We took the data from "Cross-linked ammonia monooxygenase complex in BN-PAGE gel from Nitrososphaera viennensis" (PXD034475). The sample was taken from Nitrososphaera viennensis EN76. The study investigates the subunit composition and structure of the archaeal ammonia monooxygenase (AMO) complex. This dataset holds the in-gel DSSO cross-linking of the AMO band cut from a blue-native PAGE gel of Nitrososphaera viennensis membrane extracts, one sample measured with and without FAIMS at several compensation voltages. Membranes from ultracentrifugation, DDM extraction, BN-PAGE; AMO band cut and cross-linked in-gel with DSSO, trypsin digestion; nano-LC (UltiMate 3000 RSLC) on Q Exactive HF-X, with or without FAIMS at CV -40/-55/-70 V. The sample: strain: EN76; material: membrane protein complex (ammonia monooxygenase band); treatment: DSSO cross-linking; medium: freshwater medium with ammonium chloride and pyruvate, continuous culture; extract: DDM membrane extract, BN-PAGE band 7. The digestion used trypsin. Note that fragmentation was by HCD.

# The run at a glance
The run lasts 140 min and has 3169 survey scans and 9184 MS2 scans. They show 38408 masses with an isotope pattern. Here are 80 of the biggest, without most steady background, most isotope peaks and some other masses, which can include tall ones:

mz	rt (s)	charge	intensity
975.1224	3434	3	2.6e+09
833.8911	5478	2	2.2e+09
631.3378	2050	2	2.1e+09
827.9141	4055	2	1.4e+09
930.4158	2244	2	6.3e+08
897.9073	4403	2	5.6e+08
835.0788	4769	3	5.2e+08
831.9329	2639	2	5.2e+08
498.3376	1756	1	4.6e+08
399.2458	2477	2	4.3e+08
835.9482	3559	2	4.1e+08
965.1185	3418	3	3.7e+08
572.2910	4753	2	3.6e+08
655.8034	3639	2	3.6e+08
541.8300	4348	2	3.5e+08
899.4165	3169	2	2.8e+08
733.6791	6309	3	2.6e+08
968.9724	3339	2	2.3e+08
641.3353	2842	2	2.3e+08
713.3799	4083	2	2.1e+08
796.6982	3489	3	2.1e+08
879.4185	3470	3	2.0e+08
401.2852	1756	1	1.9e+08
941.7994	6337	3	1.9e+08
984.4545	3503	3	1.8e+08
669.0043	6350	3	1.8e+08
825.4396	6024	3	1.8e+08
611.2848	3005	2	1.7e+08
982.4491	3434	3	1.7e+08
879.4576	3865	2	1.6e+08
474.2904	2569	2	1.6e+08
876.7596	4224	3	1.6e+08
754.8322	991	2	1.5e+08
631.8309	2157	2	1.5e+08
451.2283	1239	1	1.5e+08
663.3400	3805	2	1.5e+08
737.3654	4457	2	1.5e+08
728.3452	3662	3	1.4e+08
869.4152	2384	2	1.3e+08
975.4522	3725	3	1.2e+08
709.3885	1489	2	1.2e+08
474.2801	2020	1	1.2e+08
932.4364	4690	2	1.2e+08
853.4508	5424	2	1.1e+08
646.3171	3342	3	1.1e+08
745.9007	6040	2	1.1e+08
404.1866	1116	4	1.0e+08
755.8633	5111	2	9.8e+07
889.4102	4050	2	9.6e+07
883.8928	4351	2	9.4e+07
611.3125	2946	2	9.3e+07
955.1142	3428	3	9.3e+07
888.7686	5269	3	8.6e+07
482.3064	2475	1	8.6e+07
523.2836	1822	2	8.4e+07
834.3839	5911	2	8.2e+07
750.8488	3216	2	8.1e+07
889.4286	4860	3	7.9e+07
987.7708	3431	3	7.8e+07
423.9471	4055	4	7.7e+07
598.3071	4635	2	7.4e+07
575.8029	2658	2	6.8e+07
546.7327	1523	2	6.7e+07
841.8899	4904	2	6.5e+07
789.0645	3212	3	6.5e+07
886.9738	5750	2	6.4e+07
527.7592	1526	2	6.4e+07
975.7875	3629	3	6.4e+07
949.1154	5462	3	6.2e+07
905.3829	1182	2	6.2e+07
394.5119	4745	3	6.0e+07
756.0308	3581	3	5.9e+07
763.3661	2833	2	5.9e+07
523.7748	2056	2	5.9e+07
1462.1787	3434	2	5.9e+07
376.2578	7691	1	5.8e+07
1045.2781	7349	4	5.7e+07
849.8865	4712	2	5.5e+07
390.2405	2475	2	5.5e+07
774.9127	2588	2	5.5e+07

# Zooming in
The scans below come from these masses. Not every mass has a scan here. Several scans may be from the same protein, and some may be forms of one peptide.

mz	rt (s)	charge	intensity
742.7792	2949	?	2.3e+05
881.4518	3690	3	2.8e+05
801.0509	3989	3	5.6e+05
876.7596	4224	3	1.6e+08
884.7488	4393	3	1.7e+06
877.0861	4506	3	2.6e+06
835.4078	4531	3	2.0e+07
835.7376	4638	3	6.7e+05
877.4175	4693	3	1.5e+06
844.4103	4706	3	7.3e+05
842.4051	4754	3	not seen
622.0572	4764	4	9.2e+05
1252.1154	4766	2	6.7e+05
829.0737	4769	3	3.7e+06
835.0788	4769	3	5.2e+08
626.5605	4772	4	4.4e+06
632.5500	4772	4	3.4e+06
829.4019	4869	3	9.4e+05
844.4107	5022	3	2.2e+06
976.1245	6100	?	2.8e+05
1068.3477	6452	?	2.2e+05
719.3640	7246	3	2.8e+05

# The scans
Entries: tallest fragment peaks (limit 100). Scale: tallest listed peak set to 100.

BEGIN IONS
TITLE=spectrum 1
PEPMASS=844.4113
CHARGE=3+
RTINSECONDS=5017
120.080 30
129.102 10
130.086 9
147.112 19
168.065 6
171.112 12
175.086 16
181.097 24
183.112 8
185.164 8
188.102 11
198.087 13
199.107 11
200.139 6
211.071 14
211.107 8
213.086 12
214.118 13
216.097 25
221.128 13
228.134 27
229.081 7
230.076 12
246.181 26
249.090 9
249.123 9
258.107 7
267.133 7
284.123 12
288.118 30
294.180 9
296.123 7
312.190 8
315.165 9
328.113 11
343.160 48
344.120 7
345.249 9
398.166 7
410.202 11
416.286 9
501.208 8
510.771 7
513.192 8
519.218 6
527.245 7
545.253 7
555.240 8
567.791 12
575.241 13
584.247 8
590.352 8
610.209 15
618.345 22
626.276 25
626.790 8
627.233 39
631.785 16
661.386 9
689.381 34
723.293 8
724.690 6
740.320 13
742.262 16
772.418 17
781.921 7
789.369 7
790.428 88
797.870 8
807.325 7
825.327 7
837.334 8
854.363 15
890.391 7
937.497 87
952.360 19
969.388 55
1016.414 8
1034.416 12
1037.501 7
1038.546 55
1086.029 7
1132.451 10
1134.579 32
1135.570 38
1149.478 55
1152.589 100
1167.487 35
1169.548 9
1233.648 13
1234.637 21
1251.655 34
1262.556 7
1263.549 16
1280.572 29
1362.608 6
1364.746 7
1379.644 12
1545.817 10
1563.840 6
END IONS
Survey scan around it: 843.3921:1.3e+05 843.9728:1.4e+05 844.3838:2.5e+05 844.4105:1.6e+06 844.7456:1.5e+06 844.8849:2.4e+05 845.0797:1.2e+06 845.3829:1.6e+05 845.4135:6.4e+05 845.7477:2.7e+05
Peak identities:
y1 +K	147.112
y2 +V	246.181
y3 +V	345.249
y4 +A	416.286
y6 +SS(+27.99)	618.345
y7 +A	689.381
y8 +T	790.428
y9 +F	937.497
y10 +T	1038.546
y11 +N	1152.589
y12 +V	1251.655
y13 +L	1364.746
y15²⁺ +PT	781.921
b2 +IN	228.134
b3 +D	343.160
b5 +PD	555.240
b6 +A	626.276
b7 +N	740.320
b8 +N	854.363
b9 +D	969.388
b11 +PT	1167.487
b12 +L	1280.572
b13 +V	1379.644
y1-H2O	129.102
y1-NH3	130.086
y8-H2O	772.418
y10-H2O²⁺	510.771
y11-H2O	1134.579
y11-NH3	1135.570
y11-H2O²⁺	567.791
y12-H2O	1233.648
y12-NH3	1234.637
y15-NH3	1545.817
y20-H2O²⁺	1037.501
y21-H2O²⁺	1086.029
b2-NH3	211.107
b7-NH3	723.293
b8-NH3	837.334
b9-NH3	952.360
b11-H2O	1149.478
b12-H2O	1262.556
b12-NH3	1263.549
b13-NH3	1362.608
a2	200.139
a3	315.165
a5	527.245
int AV	171.112
int PT-H2O	181.097
int NT-CO	188.102
int NT-H2O	198.087
int PT	199.107
int DP	213.086
int VN	214.118
int NT	216.097
int TF-CO	221.128
int ND	230.076
int TF	249.123
int PDA	284.123
int PTL-H2O	294.180
int PTL	312.190
int DPD	328.113
int NND	344.120
int PDAN	398.166
int PDANND	627.233
immonium F	120.080
Call: INDPDANNDPTLVNTFTASS(+27.99)AVVK
Confidence: toss-up
Alternative assignments: INDPDANNDPTLVNTFTAS(+27.99)SAVVK (toss-up)
The doubt is over which residue is modified.
From: Uncharacterized protein (NVIE_016740, A0A060HS03)

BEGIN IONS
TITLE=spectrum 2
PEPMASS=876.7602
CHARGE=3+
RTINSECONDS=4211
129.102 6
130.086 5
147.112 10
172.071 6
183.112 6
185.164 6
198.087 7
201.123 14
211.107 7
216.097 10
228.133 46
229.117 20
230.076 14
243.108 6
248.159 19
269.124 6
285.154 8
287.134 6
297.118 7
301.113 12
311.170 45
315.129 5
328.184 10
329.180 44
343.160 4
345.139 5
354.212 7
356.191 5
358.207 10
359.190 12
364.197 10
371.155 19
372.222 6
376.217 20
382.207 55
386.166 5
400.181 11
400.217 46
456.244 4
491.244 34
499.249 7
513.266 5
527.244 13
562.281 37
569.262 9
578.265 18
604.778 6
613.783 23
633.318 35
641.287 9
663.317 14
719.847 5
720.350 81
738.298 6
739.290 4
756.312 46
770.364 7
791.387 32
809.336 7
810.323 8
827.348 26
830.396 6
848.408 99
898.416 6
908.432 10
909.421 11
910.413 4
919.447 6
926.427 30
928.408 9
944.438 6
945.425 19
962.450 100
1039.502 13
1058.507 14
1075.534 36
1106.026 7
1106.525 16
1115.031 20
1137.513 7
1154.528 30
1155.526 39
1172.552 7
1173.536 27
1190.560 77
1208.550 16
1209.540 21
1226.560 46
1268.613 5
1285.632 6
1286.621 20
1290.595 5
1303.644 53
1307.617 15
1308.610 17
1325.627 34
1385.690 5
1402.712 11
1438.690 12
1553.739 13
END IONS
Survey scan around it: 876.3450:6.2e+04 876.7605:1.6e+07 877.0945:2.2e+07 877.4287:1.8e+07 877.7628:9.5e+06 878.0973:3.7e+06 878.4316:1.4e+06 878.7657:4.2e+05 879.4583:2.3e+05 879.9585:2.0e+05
Peak identities:
y1 +K	147.112
y2 +T	248.159
y3 +Q	376.217
y4 +D	491.244
y5 +A	562.281
y6 +A	633.318
y7 +S	720.350
y8 +A	791.387
y9 +G	848.408
y10 +N	962.450
y11 +L	1075.534
y12 +D	1190.560
y13 +I	1303.644
y14 +V	1402.712
y23²⁺	1115.031
b2 +IN	228.133
b3 +T	329.180
b4 +A	400.217
b8	770.364
b12	1155.526
b13 +A	1226.560
b14 +V	1325.627
b16 +ID	1553.739
y1-H2O	129.102
y1-NH3	130.086
y3-H2O	358.207
y3-NH3	359.190
y9-H2O	830.396
y10-H2O	944.438
y10-NH3	945.425
y11-NH3	1058.507
y12-H2O	1172.552
y12-NH3	1173.536
y13-H2O	1285.632
y13-NH3	1286.621
y14-NH3	1385.690
y23-H2O²⁺	1106.026
y23-NH3²⁺	1106.525
b2-NH3	211.107
b3-H2O	311.170
b4-H2O	382.207
b10-NH3	909.421
b12-H2O	1137.513
b13-H2O	1208.550
b13-NH3	1209.540
b14-H2O	1307.617
b14-NH3	1308.610
a4	372.222
int NG	172.071
int NT-H2O	198.087
int ID-CO	201.123
int NT	216.097
int ID	229.117
int ND	230.076
int NGA	243.108
int NTA-H2O	269.124
int LNG	285.154
int NTA	287.134
int NDA	301.113
int ADQ	315.129
int VID	328.184
int DLN	343.160
int DQT	345.139
int LNGA	356.191
int PTGD	371.155
int DGVN	386.166
int VNDA	400.181
int IDLN	456.244
int PTGDGV	527.244
Call: INTAPTGDGVNDAVIDLNGASAADQTK
Confidence: near certain
Alternative assignments: none
From: Uncharacterized protein (NVIE_016740, A0A060HS03)

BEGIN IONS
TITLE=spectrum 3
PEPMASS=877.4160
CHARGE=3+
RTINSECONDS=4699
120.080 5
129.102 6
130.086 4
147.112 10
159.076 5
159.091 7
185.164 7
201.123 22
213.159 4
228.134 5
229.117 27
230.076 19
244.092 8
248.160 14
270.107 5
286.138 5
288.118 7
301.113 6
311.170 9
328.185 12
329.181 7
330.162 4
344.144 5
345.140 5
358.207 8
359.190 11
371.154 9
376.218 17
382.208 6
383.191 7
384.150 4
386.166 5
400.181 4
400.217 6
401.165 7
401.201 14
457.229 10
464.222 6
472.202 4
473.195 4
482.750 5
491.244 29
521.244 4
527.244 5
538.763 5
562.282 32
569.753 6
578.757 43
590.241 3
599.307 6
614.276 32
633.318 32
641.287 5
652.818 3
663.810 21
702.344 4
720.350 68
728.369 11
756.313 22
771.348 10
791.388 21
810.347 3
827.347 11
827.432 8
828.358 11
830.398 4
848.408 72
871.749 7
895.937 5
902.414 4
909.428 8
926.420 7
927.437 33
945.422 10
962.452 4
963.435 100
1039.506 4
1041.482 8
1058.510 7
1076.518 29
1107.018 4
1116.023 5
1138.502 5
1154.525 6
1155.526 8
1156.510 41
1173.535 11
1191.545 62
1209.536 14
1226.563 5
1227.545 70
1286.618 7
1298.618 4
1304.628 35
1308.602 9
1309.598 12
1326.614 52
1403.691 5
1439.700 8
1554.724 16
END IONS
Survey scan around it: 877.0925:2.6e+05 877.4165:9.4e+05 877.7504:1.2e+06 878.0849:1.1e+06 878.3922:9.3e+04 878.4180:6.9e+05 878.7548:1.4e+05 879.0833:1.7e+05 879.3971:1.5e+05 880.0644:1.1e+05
Peak identities: none
Call: no reliable match

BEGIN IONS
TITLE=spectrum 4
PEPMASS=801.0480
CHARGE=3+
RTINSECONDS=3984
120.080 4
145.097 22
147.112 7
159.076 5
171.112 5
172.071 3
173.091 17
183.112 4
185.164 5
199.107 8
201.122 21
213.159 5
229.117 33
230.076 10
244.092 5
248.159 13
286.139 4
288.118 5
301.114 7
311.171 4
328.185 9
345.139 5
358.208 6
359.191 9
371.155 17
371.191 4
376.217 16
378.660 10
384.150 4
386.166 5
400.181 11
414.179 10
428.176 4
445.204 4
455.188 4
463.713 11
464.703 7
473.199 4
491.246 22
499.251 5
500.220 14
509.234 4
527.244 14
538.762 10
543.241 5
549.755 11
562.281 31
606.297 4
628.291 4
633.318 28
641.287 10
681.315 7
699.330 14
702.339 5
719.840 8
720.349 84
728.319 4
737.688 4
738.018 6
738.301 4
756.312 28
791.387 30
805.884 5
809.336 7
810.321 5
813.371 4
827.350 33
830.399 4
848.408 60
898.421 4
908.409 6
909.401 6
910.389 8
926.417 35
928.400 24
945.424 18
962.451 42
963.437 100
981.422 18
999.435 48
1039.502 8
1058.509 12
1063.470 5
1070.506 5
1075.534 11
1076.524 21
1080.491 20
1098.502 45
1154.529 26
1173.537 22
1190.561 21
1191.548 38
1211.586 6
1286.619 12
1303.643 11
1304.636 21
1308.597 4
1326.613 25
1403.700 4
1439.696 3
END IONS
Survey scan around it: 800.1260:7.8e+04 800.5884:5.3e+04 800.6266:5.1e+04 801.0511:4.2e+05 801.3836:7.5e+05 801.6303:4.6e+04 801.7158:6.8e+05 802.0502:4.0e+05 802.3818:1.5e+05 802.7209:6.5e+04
Compared with scan 2, the neutral mass is about 227.14 Da lighter. Recurring here: that scan's y6, y7, y8, y9, y10, y11, y12 and y13. Moved by the same mass: scan 2's b8 to 543.241 (b6 here), b12 to 928.400 (b10 here), b13 to 999.435 (b11 here), b14 to 1098.502 (b12 here), b16 to 1326.613 (b14 here).
Peak identities:
y1 +K	147.112
y2 +T	248.159
y3 +Q	376.217
y4 +D	491.246
y5 +A	562.281
y6 +A	633.318
y7 +S	720.349
y8 +A	791.387
y9 +G	848.408
y10 +N	962.451
y11 +L	1075.534
y12 +D	1190.561
y13 +I	1303.643
b2 +TA	173.091
b4 +PT	371.191
b6 +GD	543.241
b8 +GV	699.330
b9 +N	813.371
b10 +D	928.400
b11 +A	999.435
b12 +V	1098.502
b13 +I	1211.586
b14 +D	1326.613
b15 +L	1439.696
y3-H2O	358.208
y3-NH3	359.191
y7-H2O	702.339
y9-H2O	830.399
y10-NH3	945.424
y11-NH3	1058.509
y12-NH3	1173.537
y13-NH3	1286.619
b8-H2O	681.315
b10-H2O	910.389
b11-H2O	981.422
b12-H2O	1080.491
b14-H2O	1308.597
a2	145.097
a12	1070.506
int TG	159.076
int AV	171.112
int NG	172.071
int VI-CO	185.164
int PT	199.107
int ID-CO	201.122
int VI	213.159
int ID	229.117
int ND	230.076
int DQ	244.092
int DAV	286.139
int NDA	301.114
int VID	328.185
int DQT	345.139
int PTGD	371.155
int DGVN	386.166
int VNDA	400.181
int PTGDG	428.176
int PTGDGV	527.244
Call: TAPTGDGVNDAVIDLNGASAADQTK
Confidence: near certain
Alternative assignments: none
From: Uncharacterized protein (NVIE_016740, A0A060HS03)

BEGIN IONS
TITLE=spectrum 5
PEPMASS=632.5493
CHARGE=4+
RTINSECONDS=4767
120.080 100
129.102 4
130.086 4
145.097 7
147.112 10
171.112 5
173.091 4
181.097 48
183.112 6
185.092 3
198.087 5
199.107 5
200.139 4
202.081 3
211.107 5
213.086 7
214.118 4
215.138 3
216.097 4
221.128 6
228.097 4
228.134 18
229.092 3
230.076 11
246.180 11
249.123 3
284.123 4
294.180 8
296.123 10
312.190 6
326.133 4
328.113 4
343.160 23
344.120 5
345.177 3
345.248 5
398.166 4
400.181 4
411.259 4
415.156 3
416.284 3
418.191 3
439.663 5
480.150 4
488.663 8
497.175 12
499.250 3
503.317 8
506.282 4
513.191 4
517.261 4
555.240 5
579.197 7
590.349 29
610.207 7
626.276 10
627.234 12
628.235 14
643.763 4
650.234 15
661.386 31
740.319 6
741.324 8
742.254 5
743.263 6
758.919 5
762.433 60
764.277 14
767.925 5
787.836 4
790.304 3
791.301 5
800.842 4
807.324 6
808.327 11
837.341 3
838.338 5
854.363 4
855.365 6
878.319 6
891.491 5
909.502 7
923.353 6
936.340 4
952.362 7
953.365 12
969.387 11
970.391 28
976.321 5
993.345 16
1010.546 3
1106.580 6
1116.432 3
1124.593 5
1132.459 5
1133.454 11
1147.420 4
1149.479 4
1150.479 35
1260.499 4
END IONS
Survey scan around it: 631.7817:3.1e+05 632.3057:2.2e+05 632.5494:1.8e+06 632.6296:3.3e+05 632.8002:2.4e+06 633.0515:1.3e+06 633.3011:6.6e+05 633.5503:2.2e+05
Peak identities:
y1 +K	147.112
y2 +V	246.180
y3 +V	345.248
y4 +A	416.284
y5 +S	503.317
y6 +S	590.349
y7 +A	661.386
y8 +T	762.433
y9 +F	909.502
y10 +T	1010.546
y11 +N	1124.593
y15²⁺	767.925
b2 +IN	228.134
b3 +D	343.160
b5 +PD(+23.96)	579.197
b6 +A	650.234
b7 +N	764.277
b8 +N	878.319
b9 +D	993.345
y1-H2O	129.102
y1-NH3	130.086
y9-H2O	891.491
y11-H2O	1106.580
y15-H2O²⁺	758.919
b2-NH3	211.107
b3-NH3	326.133
b9-NH3	976.321
a2	200.139
int TA-CO	145.097
int AV	171.112
int TA	173.091
int PT-H2O	181.097
int DP-CO	185.092
int NT-H2O	198.087
int PT	199.107
int ND-CO	202.081
int DP	213.086
int VN	214.118
int TL	215.138
int NT	216.097
int TF-CO	221.128
int NN	229.092
int ND	230.076
int TF	249.123
int PTL-H2O	294.180
int PTL	312.190
int NND	344.120
int SSAV	345.177
int PTLV	411.259
int ANND	415.156
immonium F	120.080
Call: INDPDANNDPTLVNTFTASSAVVK with an aluminium ion in place of three protons (+23.958 Da) (unlocalised)
Confidence: very likely
Alternative assignments: none
From: Uncharacterized protein (NVIE_016740, A0A060HS03)

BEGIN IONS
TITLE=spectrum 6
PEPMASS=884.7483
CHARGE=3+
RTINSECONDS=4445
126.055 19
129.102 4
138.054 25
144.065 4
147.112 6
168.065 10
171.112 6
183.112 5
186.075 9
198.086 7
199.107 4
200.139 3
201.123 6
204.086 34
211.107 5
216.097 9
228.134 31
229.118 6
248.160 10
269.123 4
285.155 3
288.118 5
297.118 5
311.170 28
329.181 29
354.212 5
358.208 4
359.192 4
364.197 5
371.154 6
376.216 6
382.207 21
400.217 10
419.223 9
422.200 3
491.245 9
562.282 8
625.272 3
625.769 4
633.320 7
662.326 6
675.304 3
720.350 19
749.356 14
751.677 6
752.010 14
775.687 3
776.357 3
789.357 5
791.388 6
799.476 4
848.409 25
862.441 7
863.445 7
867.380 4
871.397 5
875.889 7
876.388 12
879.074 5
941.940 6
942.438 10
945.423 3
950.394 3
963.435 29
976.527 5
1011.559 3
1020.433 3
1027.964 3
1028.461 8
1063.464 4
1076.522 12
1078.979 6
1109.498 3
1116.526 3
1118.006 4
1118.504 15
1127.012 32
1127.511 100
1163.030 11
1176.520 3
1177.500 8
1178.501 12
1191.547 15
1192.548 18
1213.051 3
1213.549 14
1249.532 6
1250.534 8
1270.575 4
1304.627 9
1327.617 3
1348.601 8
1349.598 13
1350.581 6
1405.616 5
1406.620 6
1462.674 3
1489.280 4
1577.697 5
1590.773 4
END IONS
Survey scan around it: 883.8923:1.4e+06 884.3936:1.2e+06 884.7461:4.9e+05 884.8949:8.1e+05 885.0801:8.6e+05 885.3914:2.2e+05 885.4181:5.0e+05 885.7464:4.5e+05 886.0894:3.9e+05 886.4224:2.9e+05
Relative to scan 2, the neutral mass is about 23.96 Da heavier. Recurring here: scan 2's y2, y3, y4, y5, y6, y7, y8 and y9. Moved by the same mass, divided by the ion's charge: scan 2's b14 to 1349.598, b16 to 1577.697, y23²⁺ to 1127.012.
Peak identities:
y1 +K	147.112
y2 +T	248.160
y3 +Q	376.216
y4 +D	491.245
y5 +A	562.282
y6 +A	633.320
y7 +S	720.350
y8 +A	791.388
y9 +G	848.409
y19²⁺	941.940
y21²⁺ +GD	1027.964
y23²⁺ +PT	1127.012
y25²⁺ +TA	1213.051
b2 +IN	228.134
b3 +T	329.181
b4 +A	400.217
b14	1349.598
b15 +I	1462.674
b16 +D	1577.697
y1-H2O	129.102
y3-H2O	358.208
y3-NH3	359.192
y10-NH3	945.423
y23-H2O²⁺	1118.006
y23-NH3²⁺	1118.504
b2-NH3	211.107
b3-H2O	311.170
b4-H2O	382.207
a2	200.139
precursor-NH3³⁺	879.074
int GAS-H2O	198.086
int GAS	216.097
int LNG	285.155
int PTGD	371.154
y19²⁺ M+1	942.438
y21²⁺ M+1	1028.461
Call: INTAPTGDGVNDAVIDLNGASAADQTK + an aluminium ion in place of three protons (+23.958 Da) (site open)
Confidence: very likely
Alternative assignments: none
From: Uncharacterized protein (NVIE_016740, A0A060HS03)

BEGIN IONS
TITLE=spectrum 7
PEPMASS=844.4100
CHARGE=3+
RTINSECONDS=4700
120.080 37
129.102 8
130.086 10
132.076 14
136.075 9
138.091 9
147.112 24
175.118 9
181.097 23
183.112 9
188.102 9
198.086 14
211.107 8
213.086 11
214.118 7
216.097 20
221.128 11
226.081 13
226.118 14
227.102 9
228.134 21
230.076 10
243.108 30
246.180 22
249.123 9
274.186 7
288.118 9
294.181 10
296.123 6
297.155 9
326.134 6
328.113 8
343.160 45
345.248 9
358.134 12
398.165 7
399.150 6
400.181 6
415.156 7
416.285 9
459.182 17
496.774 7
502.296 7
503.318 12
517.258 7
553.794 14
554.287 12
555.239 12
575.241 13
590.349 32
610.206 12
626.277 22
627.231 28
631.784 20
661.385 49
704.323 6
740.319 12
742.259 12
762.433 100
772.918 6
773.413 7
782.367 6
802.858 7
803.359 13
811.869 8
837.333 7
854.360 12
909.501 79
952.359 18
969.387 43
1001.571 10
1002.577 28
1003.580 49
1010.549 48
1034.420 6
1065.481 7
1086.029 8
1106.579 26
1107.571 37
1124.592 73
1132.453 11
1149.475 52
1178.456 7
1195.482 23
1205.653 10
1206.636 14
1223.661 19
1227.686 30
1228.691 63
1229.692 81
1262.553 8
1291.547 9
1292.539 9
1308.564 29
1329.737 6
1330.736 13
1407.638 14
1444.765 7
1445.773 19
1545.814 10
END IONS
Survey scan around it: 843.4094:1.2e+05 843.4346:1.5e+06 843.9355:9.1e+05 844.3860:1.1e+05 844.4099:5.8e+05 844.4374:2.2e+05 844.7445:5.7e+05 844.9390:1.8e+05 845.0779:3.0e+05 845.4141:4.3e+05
Compared with scan 5, the neutral mass is about 4.04 Da heavier. Recurring here: scan 5's y4, y5, y6, y7, y8, y9, y10 and y11.
Peak identities:
y1 +K	147.112
y2 +V	246.180
y3 +V	345.248
y4 +A	416.285
y5 +S	503.318
y6 +S	590.349
y7 +A	661.385
y8 +T	762.433
y9 +F	909.501
y10 +T	1010.549
y11 +N	1124.592
y12 +V	1223.661
b2 +IN	228.134
b3 +D	343.160
b5 +PD	555.239
b6 +A	626.277
b7 +N	740.319
b8 +N	854.360
b9 +D	969.387
b11 +PT(+27.99)	1195.482
b12 +L	1308.564
b13 +V	1407.638
y1-H2O	129.102
y1-NH3	130.086
y10-H2O²⁺	496.774
y11-H2O	1106.579
y11-NH3	1107.571
y11-H2O²⁺	553.794
y11-NH3²⁺	554.287
y12-H2O	1205.653
y12-NH3	1206.636
y15-NH3	1545.814
y15-H2O²⁺	772.918
y15-NH3²⁺	773.413
y21-H2O²⁺	1086.029
b2-NH3	211.107
b3-NH3	326.134
b8-NH3	837.333
b9-NH3	952.359
b11-NH3	1178.456
b12-NH3	1291.547
int NT-CO	188.102
int NT-H2O	198.086
int DP	213.086
int VN	214.118
int NT	216.097
int TF-CO	221.128
int PT(+27.99)	227.102
int ND	230.076
int TF	249.123
int DPD	328.113
int PDAN	398.165
int DPDA	399.150
int DANN	415.156
int PDANND	627.231
immonium F	120.080
b12-NH3 M+1	1292.539
Call: INDPDANNDPT(+27.99)LVNTFTASSAVVK
Confidence: very likely
Alternative assignments: none
From: Uncharacterized protein (NVIE_016740, A0A060HS03)

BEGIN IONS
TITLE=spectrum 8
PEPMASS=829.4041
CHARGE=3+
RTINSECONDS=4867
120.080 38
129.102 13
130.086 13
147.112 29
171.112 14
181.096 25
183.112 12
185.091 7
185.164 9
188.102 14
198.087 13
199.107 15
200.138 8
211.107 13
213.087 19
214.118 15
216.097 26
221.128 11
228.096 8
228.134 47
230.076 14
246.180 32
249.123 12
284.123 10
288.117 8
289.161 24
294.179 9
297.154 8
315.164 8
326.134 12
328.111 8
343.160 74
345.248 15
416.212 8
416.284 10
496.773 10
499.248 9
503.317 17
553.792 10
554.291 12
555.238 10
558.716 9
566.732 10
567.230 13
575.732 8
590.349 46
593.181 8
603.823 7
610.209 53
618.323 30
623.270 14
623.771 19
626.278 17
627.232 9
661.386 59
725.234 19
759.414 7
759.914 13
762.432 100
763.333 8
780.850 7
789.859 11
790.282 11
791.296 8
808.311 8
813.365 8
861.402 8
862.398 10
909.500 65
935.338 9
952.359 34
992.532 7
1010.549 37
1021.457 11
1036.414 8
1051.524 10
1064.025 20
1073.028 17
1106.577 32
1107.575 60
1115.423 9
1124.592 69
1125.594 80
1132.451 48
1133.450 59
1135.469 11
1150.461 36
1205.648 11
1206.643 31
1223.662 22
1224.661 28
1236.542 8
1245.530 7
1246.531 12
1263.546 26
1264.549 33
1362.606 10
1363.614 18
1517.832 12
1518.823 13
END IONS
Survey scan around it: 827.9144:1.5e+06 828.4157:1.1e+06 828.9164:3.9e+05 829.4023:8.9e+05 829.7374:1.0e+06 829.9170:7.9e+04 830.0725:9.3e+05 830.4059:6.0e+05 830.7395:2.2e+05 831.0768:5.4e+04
Peak identities: none
Call: no confident match

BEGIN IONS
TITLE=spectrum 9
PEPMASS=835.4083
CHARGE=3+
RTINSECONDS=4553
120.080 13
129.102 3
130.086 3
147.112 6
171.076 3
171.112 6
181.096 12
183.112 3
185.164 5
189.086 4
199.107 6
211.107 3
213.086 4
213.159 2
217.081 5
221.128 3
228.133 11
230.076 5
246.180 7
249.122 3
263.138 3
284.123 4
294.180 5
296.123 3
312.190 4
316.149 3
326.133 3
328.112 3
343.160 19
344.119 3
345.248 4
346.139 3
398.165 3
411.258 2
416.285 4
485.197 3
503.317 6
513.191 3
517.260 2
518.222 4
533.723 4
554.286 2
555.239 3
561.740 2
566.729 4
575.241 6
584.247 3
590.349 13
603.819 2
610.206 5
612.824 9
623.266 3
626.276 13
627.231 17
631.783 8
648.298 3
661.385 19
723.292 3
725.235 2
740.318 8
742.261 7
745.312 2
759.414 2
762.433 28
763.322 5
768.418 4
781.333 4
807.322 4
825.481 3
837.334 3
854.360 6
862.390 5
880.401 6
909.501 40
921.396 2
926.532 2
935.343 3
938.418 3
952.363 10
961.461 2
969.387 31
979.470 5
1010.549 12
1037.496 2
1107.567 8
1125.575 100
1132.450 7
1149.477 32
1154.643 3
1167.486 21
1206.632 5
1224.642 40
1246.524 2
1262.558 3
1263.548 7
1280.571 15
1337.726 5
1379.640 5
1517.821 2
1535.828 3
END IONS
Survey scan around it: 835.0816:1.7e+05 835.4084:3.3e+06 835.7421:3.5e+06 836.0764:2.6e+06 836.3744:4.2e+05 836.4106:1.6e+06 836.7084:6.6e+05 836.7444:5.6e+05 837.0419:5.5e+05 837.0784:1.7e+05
Against scan 5, this peptide measures about 22.97 Da lighter. Recurring here: scan 5's y3, y4, y5, y6, y7, y8, y9 and y10.
Peak identities:
y1 +K	147.112
y2 +V	246.180
y3 +V	345.248
y4 +A	416.285
y5 +S	503.317
y6 +S	590.349
y7 +A	661.385
y8 +T	762.433
y9 +F	909.501
y10 +T	1010.549
y11 +N(+0.98)	1125.575
y12 +V	1224.642
y12²⁺	612.824
y13 +L	1337.726
y15 +PT	1535.828
y15²⁺	768.418
b2 +IN	228.133
b3 +D	343.160
b5 +PD	555.239
b6 +A	626.276
b7 +N	740.318
b8 +N	854.360
b9 +D	969.387
b11 +PT	1167.486
b12 +L	1280.571
b13 +V	1379.640
y1-H2O	129.102
y1-NH3	130.086
y11-H2O	1107.567
y11-H2O²⁺	554.286
y12-H2O	1206.632
y12-H2O²⁺	603.819
y15-H2O	1517.821
y15-H2O²⁺	759.414
b2-NH3	211.107
b3-NH3	326.133
b7-NH3	723.292
b8-NH3	837.334
b9-NH3	952.363
b11-H2O	1149.477
b12-H2O	1262.558
b12-NH3	1263.548
int AV	171.112
int PT-H2O	181.096
int LV-CO	185.164
int N(+0.98)T-CO	189.086
int PT	199.107
int DP	213.086
int LV	213.159
int N(+0.98)T	217.081
int TF-CO	221.128
int ND	230.076
int TF	249.122
int PDA	284.123
int PTL-H2O	294.180
int PTL	312.190
int VN(+0.98)T	316.149
int DPD	328.112
int NND	344.119
int PDAN	398.165
int PTLV	411.258
int PDANND	627.231
immonium F	120.080
Call: INDPDANNDPTLVN(+0.98)TFTASSAVVK
Confidence: near certain
Alternative assignments: none
From: Uncharacterized protein (NVIE_016740, A0A060HS03)

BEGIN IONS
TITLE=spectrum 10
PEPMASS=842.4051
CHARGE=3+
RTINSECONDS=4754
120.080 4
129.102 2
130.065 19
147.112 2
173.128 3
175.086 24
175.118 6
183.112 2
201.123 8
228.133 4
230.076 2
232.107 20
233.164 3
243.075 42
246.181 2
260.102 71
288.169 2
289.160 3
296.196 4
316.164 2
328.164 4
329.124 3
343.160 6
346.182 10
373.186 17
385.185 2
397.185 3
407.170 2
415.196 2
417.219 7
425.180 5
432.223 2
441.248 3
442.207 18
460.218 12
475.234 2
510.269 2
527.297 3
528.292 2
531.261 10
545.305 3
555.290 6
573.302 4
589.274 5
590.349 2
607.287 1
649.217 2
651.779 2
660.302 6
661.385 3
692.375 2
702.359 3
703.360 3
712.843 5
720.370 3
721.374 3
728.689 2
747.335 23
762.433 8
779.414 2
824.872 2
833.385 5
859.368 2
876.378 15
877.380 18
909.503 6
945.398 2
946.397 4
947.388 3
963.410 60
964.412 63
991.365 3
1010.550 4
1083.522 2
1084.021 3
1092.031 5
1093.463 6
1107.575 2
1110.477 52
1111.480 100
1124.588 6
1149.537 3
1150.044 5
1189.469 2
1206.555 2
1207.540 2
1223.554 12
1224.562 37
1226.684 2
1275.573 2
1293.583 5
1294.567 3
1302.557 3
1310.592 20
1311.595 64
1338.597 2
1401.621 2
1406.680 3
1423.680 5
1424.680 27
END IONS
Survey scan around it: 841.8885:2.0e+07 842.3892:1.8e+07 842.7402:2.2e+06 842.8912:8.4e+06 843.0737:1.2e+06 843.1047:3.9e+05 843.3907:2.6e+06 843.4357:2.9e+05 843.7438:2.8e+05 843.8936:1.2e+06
Peak identities:
y1 +K	147.112
y2 +V	246.181
y3²⁺ +V	173.128
y6 +SSA	590.349
y7 +A	661.385
y8 +T	762.433
y9 +F	909.503
y10 +T	1010.550
y11 +N	1124.588
y21²⁺	1092.031
y22²⁺ +D	1149.537
y23²⁺ +N	1206.555
b2 +IN	228.133
b3 +D	343.160
b9	991.365
b11 +PT	1189.469
b12 +L	1302.557
b13 +V	1401.621
y1-H2O	129.102
y11-NH3	1107.575
y21-NH3²⁺	1083.522
immonium F	120.080
y21-NH3²⁺ M+1	1084.021
y22²⁺ M+1	1150.044
Call: INDPDANNDPTLVNTFTASSAVVK and a sodium ion in place of a proton (+21.982 Da), position not fixed by the fragments
Confidence: toss-up
Alternative assignments: none
From: Uncharacterized protein (NVIE_016740, A0A060HS03), if the peptide is right

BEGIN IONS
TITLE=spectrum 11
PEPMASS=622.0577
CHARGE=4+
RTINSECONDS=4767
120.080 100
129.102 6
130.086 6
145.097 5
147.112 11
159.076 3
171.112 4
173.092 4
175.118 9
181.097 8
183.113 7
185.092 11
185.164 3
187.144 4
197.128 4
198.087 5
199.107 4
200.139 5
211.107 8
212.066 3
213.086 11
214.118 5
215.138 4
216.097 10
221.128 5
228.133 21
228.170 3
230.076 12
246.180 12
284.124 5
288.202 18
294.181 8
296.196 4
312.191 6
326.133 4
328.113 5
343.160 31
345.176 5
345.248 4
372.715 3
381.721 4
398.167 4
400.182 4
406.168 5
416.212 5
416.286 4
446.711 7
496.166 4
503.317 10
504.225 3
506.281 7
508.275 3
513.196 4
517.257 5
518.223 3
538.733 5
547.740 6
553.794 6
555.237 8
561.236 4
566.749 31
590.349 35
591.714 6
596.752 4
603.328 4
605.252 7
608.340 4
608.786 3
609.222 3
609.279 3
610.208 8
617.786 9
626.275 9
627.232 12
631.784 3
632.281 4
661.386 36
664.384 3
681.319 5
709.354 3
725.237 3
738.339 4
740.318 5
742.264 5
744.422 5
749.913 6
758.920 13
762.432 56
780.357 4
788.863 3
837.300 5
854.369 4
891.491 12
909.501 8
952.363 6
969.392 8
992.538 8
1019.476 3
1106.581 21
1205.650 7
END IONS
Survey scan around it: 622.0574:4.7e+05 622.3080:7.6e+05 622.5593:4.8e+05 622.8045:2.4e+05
Relative to scan 9, the neutral mass is about 19.00 Da lighter. The peaks in common include that scan's y2, y3, y4, y5, y6, y7, y8 and y9. Moved by the same mass, divided by the ion's charge: scan 9's y11 to 1106.581, y12 to 1205.650, y12²⁺ to 603.328, y15²⁺ to 758.920.
Peak identities:
y1 +K	147.112
y2 +V	246.180
y3 +V	345.248
y4 +A	416.286
y5 +S	503.317
y6 +S	590.349
y7 +A	661.386
y8 +T	762.432
y8²⁺	381.721
y9 +F	909.501
y10 +T(-18.01)	992.538
y11 +N	1106.581
y11²⁺	553.794
y12 +V	1205.650
y12²⁺	603.328
y15²⁺ +PTL	758.920
b2 +IN	228.133
b3 +D	343.160
b5 +PD	555.237
b6 +A	626.275
b7 +N	740.318
b8 +N	854.369
b9 +D	969.392
y1-H2O	129.102
y1-NH3	130.086
y2-H2O	228.170
y8-H2O	744.422
y8-H2O²⁺	372.715
y9-H2O	891.491
y15-H2O²⁺	749.913
b2-NH3	211.107
b3-NH3	326.133
b9-NH3	952.363
a2	200.139
int TA-CO	145.097
int AS	159.076
int AV	171.112
int TA	173.092
int PT-H2O	181.097
int DP-CO	185.092
int TL-CO	187.144
int TL-H2O	197.128
int NT(-18.01)	198.087
int PT	199.107
int DP	213.086
int VN	214.118
int TL	215.138
int ND	230.076
int PDA	284.124
int PTL-H2O	294.181
int PTL	312.191
int DPD	328.113
int SSAV	345.176
int PDAN	398.167
int PTLVNT(-18.01)	608.340
int PDANND	627.232
immonium F	120.080
Call: INDPDANNDPTLVNT(-18.01)FTASSAVVK
Confidence: very likely
Alternative assignments: none
From: Uncharacterized protein (NVIE_016740, A0A060HS03)

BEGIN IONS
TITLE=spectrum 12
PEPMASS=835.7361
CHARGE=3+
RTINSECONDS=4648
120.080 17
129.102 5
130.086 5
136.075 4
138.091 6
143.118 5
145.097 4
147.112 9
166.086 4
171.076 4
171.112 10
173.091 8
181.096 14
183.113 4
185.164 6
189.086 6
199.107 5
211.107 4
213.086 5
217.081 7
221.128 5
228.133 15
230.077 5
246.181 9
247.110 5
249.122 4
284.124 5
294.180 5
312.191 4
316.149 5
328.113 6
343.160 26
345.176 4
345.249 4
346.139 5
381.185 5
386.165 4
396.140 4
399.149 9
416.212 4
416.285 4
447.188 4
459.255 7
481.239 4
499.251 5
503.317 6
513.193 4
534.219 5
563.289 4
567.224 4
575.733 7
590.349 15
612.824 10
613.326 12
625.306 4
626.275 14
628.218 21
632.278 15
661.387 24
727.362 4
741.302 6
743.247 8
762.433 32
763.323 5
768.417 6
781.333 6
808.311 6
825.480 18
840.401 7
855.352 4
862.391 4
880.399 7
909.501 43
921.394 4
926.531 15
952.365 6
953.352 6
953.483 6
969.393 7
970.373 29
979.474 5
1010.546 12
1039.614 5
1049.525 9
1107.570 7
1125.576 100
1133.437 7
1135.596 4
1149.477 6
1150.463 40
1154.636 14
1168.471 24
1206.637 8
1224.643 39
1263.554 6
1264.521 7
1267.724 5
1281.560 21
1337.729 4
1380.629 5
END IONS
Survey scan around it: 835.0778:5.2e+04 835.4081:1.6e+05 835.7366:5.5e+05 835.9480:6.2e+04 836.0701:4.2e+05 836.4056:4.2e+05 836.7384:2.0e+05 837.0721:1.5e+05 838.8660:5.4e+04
Against scan 9, this peptide measures about 0.98 Da heavier. Recurring here: that scan's y8, y9, y10, y11, y12, y12²⁺, y13 and y15²⁺. Shifted by that mass: that scan's b7 to 741.302, b8 to 855.352, b9 to 970.373, b11 to 1168.471, b12 to 1281.560.
Peak identities:
y1 +K	147.112
y2 +V	246.181
y3 +V	345.249
y4 +A	416.285
y5 +S	503.317
y6 +S	590.349
y7 +A	661.387
y8 +T	762.433
y9 +F	909.501
y10 +T	1010.546
y11 +N(+0.98)	1125.576
y11²⁺	563.289
y12 +V	1224.643
y12²⁺	612.824
y13 +L	1337.729
y15²⁺ +PT	768.417
b2 +IN	228.133
b3 +D	343.160
b6 +PDA	626.275
b7 +N(+0.98)	741.302
b8 +N	855.352
b9 +D	970.373
b11 +PT	1168.471
b12 +L	1281.560
b13 +V	1380.629
y1-H2O	129.102
y1-NH3	130.086
y11-H2O	1107.570
y12-H2O	1206.637
b2-NH3	211.107
b9-H2O	952.365
b9-NH3	953.352
b11-H2O	1150.463
b12-H2O	1263.554
b12-NH3	1264.521
int AV-CO	143.118
int TA-CO	145.097
int AV	171.112
int TA	173.091
int PT-H2O	181.096
int N(+0.98)T-CO	189.086
int PT	199.107
int DP	213.086
int N(+0.98)T	217.081
int TF-CO	221.128
int ND	230.077
int TF	249.122
int PDA	284.124
int PTL-H2O	294.180
int PTL	312.191
int VN(+0.98)T	316.149
int DPD	328.113
int SSAV	345.176
int DPDA	399.149
int PDAN(+0.98)N	513.193
int PDAN(+0.98)ND	628.218
immonium F	120.080
y12²⁺ M+1	613.326
Call: INDPDAN(+0.98)NDPTLVN(+0.98)TFTASSAVVK
Confidence: very likely
Alternative assignments: INDPDANN(+0.98)DPTLVN(+0.98)TFTASSAVVK (long shot)
The doubt is over which residue is modified.
From: Uncharacterized protein (NVIE_016740, A0A060HS03)

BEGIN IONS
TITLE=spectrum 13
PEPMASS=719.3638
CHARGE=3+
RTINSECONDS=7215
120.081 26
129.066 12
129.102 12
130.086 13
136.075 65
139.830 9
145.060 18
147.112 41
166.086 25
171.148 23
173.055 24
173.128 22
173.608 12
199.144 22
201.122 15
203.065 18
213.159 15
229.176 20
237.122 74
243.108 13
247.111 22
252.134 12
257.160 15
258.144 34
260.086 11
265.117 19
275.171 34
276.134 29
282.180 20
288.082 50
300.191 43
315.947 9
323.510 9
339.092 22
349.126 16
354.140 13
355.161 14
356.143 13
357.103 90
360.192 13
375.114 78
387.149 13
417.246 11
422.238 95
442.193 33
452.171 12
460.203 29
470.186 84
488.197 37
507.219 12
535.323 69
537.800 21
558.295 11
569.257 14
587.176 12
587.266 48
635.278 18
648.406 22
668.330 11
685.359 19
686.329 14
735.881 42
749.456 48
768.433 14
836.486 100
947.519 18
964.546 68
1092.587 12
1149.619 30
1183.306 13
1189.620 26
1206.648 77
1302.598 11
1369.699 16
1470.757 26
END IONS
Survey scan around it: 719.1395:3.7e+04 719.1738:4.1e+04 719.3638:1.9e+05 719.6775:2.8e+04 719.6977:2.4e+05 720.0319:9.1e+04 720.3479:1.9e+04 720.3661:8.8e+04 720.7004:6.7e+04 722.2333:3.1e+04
Peak identities:
y1 +K	147.112
y2 +Q	275.171
y3 +F	422.238
y4 +L	535.323
y5 +I	648.406
y6 +T	749.456
y7 +S	836.486
y8 +Q	964.546
y10 +GQ	1149.619
y11 +G	1206.648
y12 +Y	1369.699
y12²⁺	685.359
y13 +T	1470.757
y13²⁺	735.881
b2 +DG	173.055
b3 +D	288.082
b4 +S	375.114
b5 +I	488.197
b6 +V	587.266
b7 +V	686.329
y1-H2O	129.102
y1-NH3	130.086
y2-H2O	257.160
y2-NH3	258.144
y8-NH3	947.519
y9-H2O²⁺	537.800
y11-NH3	1189.620
b4-H2O	357.103
b5-H2O	470.186
b6-H2O	569.257
b13-H2O	1302.598
a2	145.060
a3	260.086
a5	460.203
int VV-CO	171.148
int SI-CO	173.128
int VV	199.144
int SI	201.122
int DS	203.065
int IV	213.159
int TY-CO	237.122
int GGQ	243.108
int TY	265.117
int FQ	276.134
int SIV-H2O	282.180
int SIV	300.191
immonium F	120.081
immonium Y	136.075
Call: DGDSIVVTYGGQQSTILFQK
Confidence: near certain
Alternative assignments: none
From: Uncharacterized protein (NVIE_016740, A0A060HS03)

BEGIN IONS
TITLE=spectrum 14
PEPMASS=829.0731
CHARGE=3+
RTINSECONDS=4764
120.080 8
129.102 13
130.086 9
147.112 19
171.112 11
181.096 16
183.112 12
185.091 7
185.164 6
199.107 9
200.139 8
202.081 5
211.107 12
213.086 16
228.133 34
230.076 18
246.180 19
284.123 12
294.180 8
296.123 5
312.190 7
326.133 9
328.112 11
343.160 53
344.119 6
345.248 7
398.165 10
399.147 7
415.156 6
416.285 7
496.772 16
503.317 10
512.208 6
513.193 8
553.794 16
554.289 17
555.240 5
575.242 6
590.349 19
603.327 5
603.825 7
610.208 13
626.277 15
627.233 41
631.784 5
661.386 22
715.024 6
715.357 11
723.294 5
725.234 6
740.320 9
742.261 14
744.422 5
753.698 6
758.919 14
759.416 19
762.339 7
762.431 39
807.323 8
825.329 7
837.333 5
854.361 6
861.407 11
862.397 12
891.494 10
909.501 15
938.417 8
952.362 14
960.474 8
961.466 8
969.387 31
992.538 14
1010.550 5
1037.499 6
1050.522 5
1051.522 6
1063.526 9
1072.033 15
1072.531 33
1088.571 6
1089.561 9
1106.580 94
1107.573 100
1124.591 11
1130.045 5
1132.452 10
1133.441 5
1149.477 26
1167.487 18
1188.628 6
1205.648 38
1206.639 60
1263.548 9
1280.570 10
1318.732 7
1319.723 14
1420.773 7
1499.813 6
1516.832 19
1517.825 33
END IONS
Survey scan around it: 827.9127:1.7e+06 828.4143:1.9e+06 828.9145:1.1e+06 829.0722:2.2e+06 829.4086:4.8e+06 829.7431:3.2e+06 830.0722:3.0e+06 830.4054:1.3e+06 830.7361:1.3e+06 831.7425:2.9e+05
Same neutral mass and time as scan 11, whose y8, y9, y10, y11, y11²⁺, y12, y12²⁺ and y15²⁺ recur. So this is probably the same peptide, although on its own this scan gives no match.
Peak identities: none
Call: unknown

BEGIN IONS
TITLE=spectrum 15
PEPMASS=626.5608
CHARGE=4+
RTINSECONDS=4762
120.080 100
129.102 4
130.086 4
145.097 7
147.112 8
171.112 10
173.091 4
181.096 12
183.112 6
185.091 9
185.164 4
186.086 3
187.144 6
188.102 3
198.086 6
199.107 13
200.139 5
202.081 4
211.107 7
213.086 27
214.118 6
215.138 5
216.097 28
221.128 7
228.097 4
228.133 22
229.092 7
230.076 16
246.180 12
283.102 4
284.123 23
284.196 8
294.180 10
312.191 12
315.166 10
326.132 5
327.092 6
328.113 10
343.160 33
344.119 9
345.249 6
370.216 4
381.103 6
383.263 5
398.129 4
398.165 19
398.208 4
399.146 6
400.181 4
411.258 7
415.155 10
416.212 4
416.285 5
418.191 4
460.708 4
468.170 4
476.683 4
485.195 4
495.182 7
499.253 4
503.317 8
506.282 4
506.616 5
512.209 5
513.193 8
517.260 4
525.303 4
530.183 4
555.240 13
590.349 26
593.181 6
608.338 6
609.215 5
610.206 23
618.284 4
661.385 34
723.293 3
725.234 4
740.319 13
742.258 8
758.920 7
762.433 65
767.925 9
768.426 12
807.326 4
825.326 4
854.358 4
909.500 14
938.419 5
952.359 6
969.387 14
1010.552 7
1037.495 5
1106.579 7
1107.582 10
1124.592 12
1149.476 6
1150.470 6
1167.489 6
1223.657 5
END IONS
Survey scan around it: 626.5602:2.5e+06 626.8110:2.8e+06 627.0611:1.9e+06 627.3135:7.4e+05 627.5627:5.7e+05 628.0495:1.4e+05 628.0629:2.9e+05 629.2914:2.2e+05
Relative to scan 9, the neutral mass is about 0.99 Da lighter. Recurring here: scan 9's y3, y4, y5, y6, y7, y8, y9 and y10. Moved by the same mass, divided by the ion's charge: that scan's y11 to 1124.592, y12 to 1223.657, y15²⁺ to 767.925.
Peak identities:
y1 +K	147.112
y2 +V	246.180
y3 +V	345.249
y4 +A	416.285
y5 +S	503.317
y6 +S	590.349
y7 +A	661.385
y8 +T	762.433
y9 +F	909.500
y10 +T	1010.552
y11 +N	1124.592
y12 +V	1223.657
y15²⁺ +PTL	767.925
b2 +IN	228.133
b3 +D	343.160
b5 +PD	555.240
b7 +AN	740.319
b8 +N	854.358
b9 +D	969.387
b11 +PT	1167.489
y1-H2O	129.102
y1-NH3	130.086
y11-H2O	1106.579
y15-H2O²⁺	758.920
b2-NH3	211.107
b3-NH3	326.132
b7-NH3	723.293
b9-NH3	952.359
b11-H2O	1149.476
b11-NH3	1150.470
a2	200.139
a3	315.166
int TA-CO	145.097
int AV	171.112
int TA	173.091
int PT-H2O	181.096
int DP-CO	185.091
int AN	186.086
int TL-CO	187.144
int NT-CO	188.102
int NT-H2O	198.086
int PT	199.107
int ND-CO	202.081
int DP	213.086
int VN	214.118
int TL	215.138
int NT	216.097
int NN	229.092
int ND	230.076
int PDA	284.123
int PTL-H2O	294.180
int PTL	312.191
int DPD	328.113
int NND	344.119
int PDAN	398.165
int PTLV	411.258
int DANN	415.155
int PDANN	512.209
int PTLVN	525.303
immonium F	120.080
y15²⁺ M+1	768.426
y11-H2O M+1	1107.582
Call: INDPDANNDPTLVNTFTASSAVVK
Confidence: near certain
Alternative assignments: none
From: Uncharacterized protein (NVIE_016740, A0A060HS03)

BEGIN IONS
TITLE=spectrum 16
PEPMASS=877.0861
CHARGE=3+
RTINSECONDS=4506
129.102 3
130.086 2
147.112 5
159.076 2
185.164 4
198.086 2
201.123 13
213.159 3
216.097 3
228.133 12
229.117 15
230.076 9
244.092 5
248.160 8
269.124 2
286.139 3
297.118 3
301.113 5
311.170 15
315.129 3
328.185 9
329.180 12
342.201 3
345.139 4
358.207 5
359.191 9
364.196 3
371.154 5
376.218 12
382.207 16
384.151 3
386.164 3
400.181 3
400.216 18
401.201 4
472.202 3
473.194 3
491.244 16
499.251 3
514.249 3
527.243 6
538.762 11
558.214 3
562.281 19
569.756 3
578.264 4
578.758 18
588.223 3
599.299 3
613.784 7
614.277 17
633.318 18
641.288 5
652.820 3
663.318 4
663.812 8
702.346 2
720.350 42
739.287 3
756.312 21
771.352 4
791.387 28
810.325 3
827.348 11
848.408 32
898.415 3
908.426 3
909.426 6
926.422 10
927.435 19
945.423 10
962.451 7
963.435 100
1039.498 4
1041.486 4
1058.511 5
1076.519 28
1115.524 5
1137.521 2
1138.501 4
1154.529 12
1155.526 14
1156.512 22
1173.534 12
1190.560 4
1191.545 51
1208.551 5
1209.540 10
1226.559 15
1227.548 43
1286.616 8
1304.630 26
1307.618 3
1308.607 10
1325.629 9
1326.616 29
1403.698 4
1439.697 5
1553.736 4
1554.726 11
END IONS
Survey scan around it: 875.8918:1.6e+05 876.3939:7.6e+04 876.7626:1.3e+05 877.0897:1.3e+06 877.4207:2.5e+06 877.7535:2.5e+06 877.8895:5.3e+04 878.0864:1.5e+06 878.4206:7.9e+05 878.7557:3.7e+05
Against scan 2, this peptide measures about 0.98 Da heavier. Recurring here: scan 2's y2, y3, y4, y5, y6, y7, y8 and y9. Shifted by that mass: that scan's y10 to 963.435, y11 to 1076.519, y12 to 1191.545, y13 to 1304.630, y14 to 1403.698.
Peak identities:
y1 +K	147.112
y2 +T	248.160
y3 +Q	376.218
y4 +D	491.244
y5 +A	562.281
y6 +A	633.318
y7 +S	720.350
y8 +A	791.387
y9 +G	848.408
y10 +N(+0.98)	963.435
y11 +L	1076.519
y11²⁺	538.762
y12 +D	1191.545
y13 +I	1304.630
y13²⁺	652.820
y14 +V	1403.698
y14²⁺	702.346
y23²⁺	1115.524
b2 +IN	228.133
b3 +T	329.180
b4 +A	400.216
b12	1155.526
b13 +A	1226.559
b14 +V	1325.629
b16 +ID	1553.736
y1-H2O	129.102
y1-NH3	130.086
y3-H2O	358.207
y3-NH3	359.191
y10-H2O	945.423
y11-H2O	1058.511
y12-H2O	1173.534
y13-H2O	1286.616
b3-H2O	311.170
b4-H2O	382.207
b10-NH3	909.426
b12-H2O	1137.521
b12-NH3	1138.501
b13-H2O	1208.551
b13-NH3	1209.540
b14-H2O	1307.618
b14-NH3	1308.607
int TG	159.076
int VI-CO	185.164
int NT-H2O	198.086
int ID-CO	201.123
int VI	213.159
int NT	216.097
int ID	229.117
int ND	230.076
int DQ	244.092
int DAV	286.139
int NDA	301.113
int ADQ	315.129
int VID	328.185
int IDL	342.201
int DQT	345.139
int PTGD	371.154
int DGVN	386.164
int VNDA	400.181
int PTGDGV	527.243
Call: INTAPTGDGVNDAVIDLN(+0.98)GASAADQTK
Confidence: near certain
Alternative assignments: none
From: Uncharacterized protein (NVIE_016740, A0A060HS03)

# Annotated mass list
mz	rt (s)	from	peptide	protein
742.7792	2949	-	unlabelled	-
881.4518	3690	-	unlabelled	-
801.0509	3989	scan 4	TAPTGDGVNDAVIDLNGASAADQTK	Uncharacterized protein (A0A060HS03)
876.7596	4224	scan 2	INTAPTGDGVNDAVIDLNGASAADQTK	Uncharacterized protein (A0A060HS03)
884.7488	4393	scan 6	INTAPTGDGVNDAVIDLNGASAADQTK plus an aluminium ion in place of three protons (+23.958 Da), site not determined	Uncharacterized protein (A0A060HS03)
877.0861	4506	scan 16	INTAPTGDGVNDAVIDLN(+0.98)GASAADQTK	Uncharacterized protein (A0A060HS03)
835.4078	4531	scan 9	INDPDANNDPTLVN(+0.98)TFTASSAVVK	Uncharacterized protein (A0A060HS03)
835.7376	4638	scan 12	INDPDAN(+0.98)NDPTLVN(+0.98)TFTASSAVVK (site uncertain)	Uncharacterized protein (A0A060HS03)
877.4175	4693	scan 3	unlabelled	-
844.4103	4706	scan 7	INDPDANNDPT(+27.99)LVNTFTASSAVVK	Uncharacterized protein (A0A060HS03)
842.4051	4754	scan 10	INDPDANNDPTLVNTFTASSAVVK, carrying a sodium ion in place of a proton (+21.982 Da) at an undetermined site (only a guess)	Uncharacterized protein (A0A060HS03), if the peptide is right
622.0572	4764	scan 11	INDPDANNDPTLVNT(-18.01)FTASSAVVK	Uncharacterized protein (A0A060HS03)
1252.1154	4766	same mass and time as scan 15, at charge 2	INDPDANNDPTLVNTFTASSAVVK	Uncharacterized protein (A0A060HS03)
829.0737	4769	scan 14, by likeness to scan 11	INDPDANNDPTLVNT(-18.01)FTASSAVVK	Uncharacterized protein (A0A060HS03)
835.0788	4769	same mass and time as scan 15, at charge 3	INDPDANNDPTLVNTFTASSAVVK	Uncharacterized protein (A0A060HS03)
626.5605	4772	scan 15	INDPDANNDPTLVNTFTASSAVVK	Uncharacterized protein (A0A060HS03)
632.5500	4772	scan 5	INDPDANNDPTLVNTFTASSAVVK and an aluminium ion in place of three protons (+23.958 Da), position not fixed by the fragments	Uncharacterized protein (A0A060HS03)
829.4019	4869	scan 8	unlabelled	-
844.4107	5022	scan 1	INDPDANNDPTLVNTFTASS(+27.99)AVVK (site uncertain)	Uncharacterized protein (A0A060HS03)
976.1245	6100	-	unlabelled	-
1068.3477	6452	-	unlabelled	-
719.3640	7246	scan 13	DGDSIVVTYGGQQSTILFQK	Uncharacterized protein (A0A060HS03)

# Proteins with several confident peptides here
- Scans 1, 2, 4, 5, 6, 7, 9, 11, 12, 13, 15 and 16: 4 peptides of Uncharacterized protein (NVIE_016740, A0A060HS03). These scans cover residues 141-167, 171-190 and 212-235 of its 1202 residues. Scan 10 may belong here too.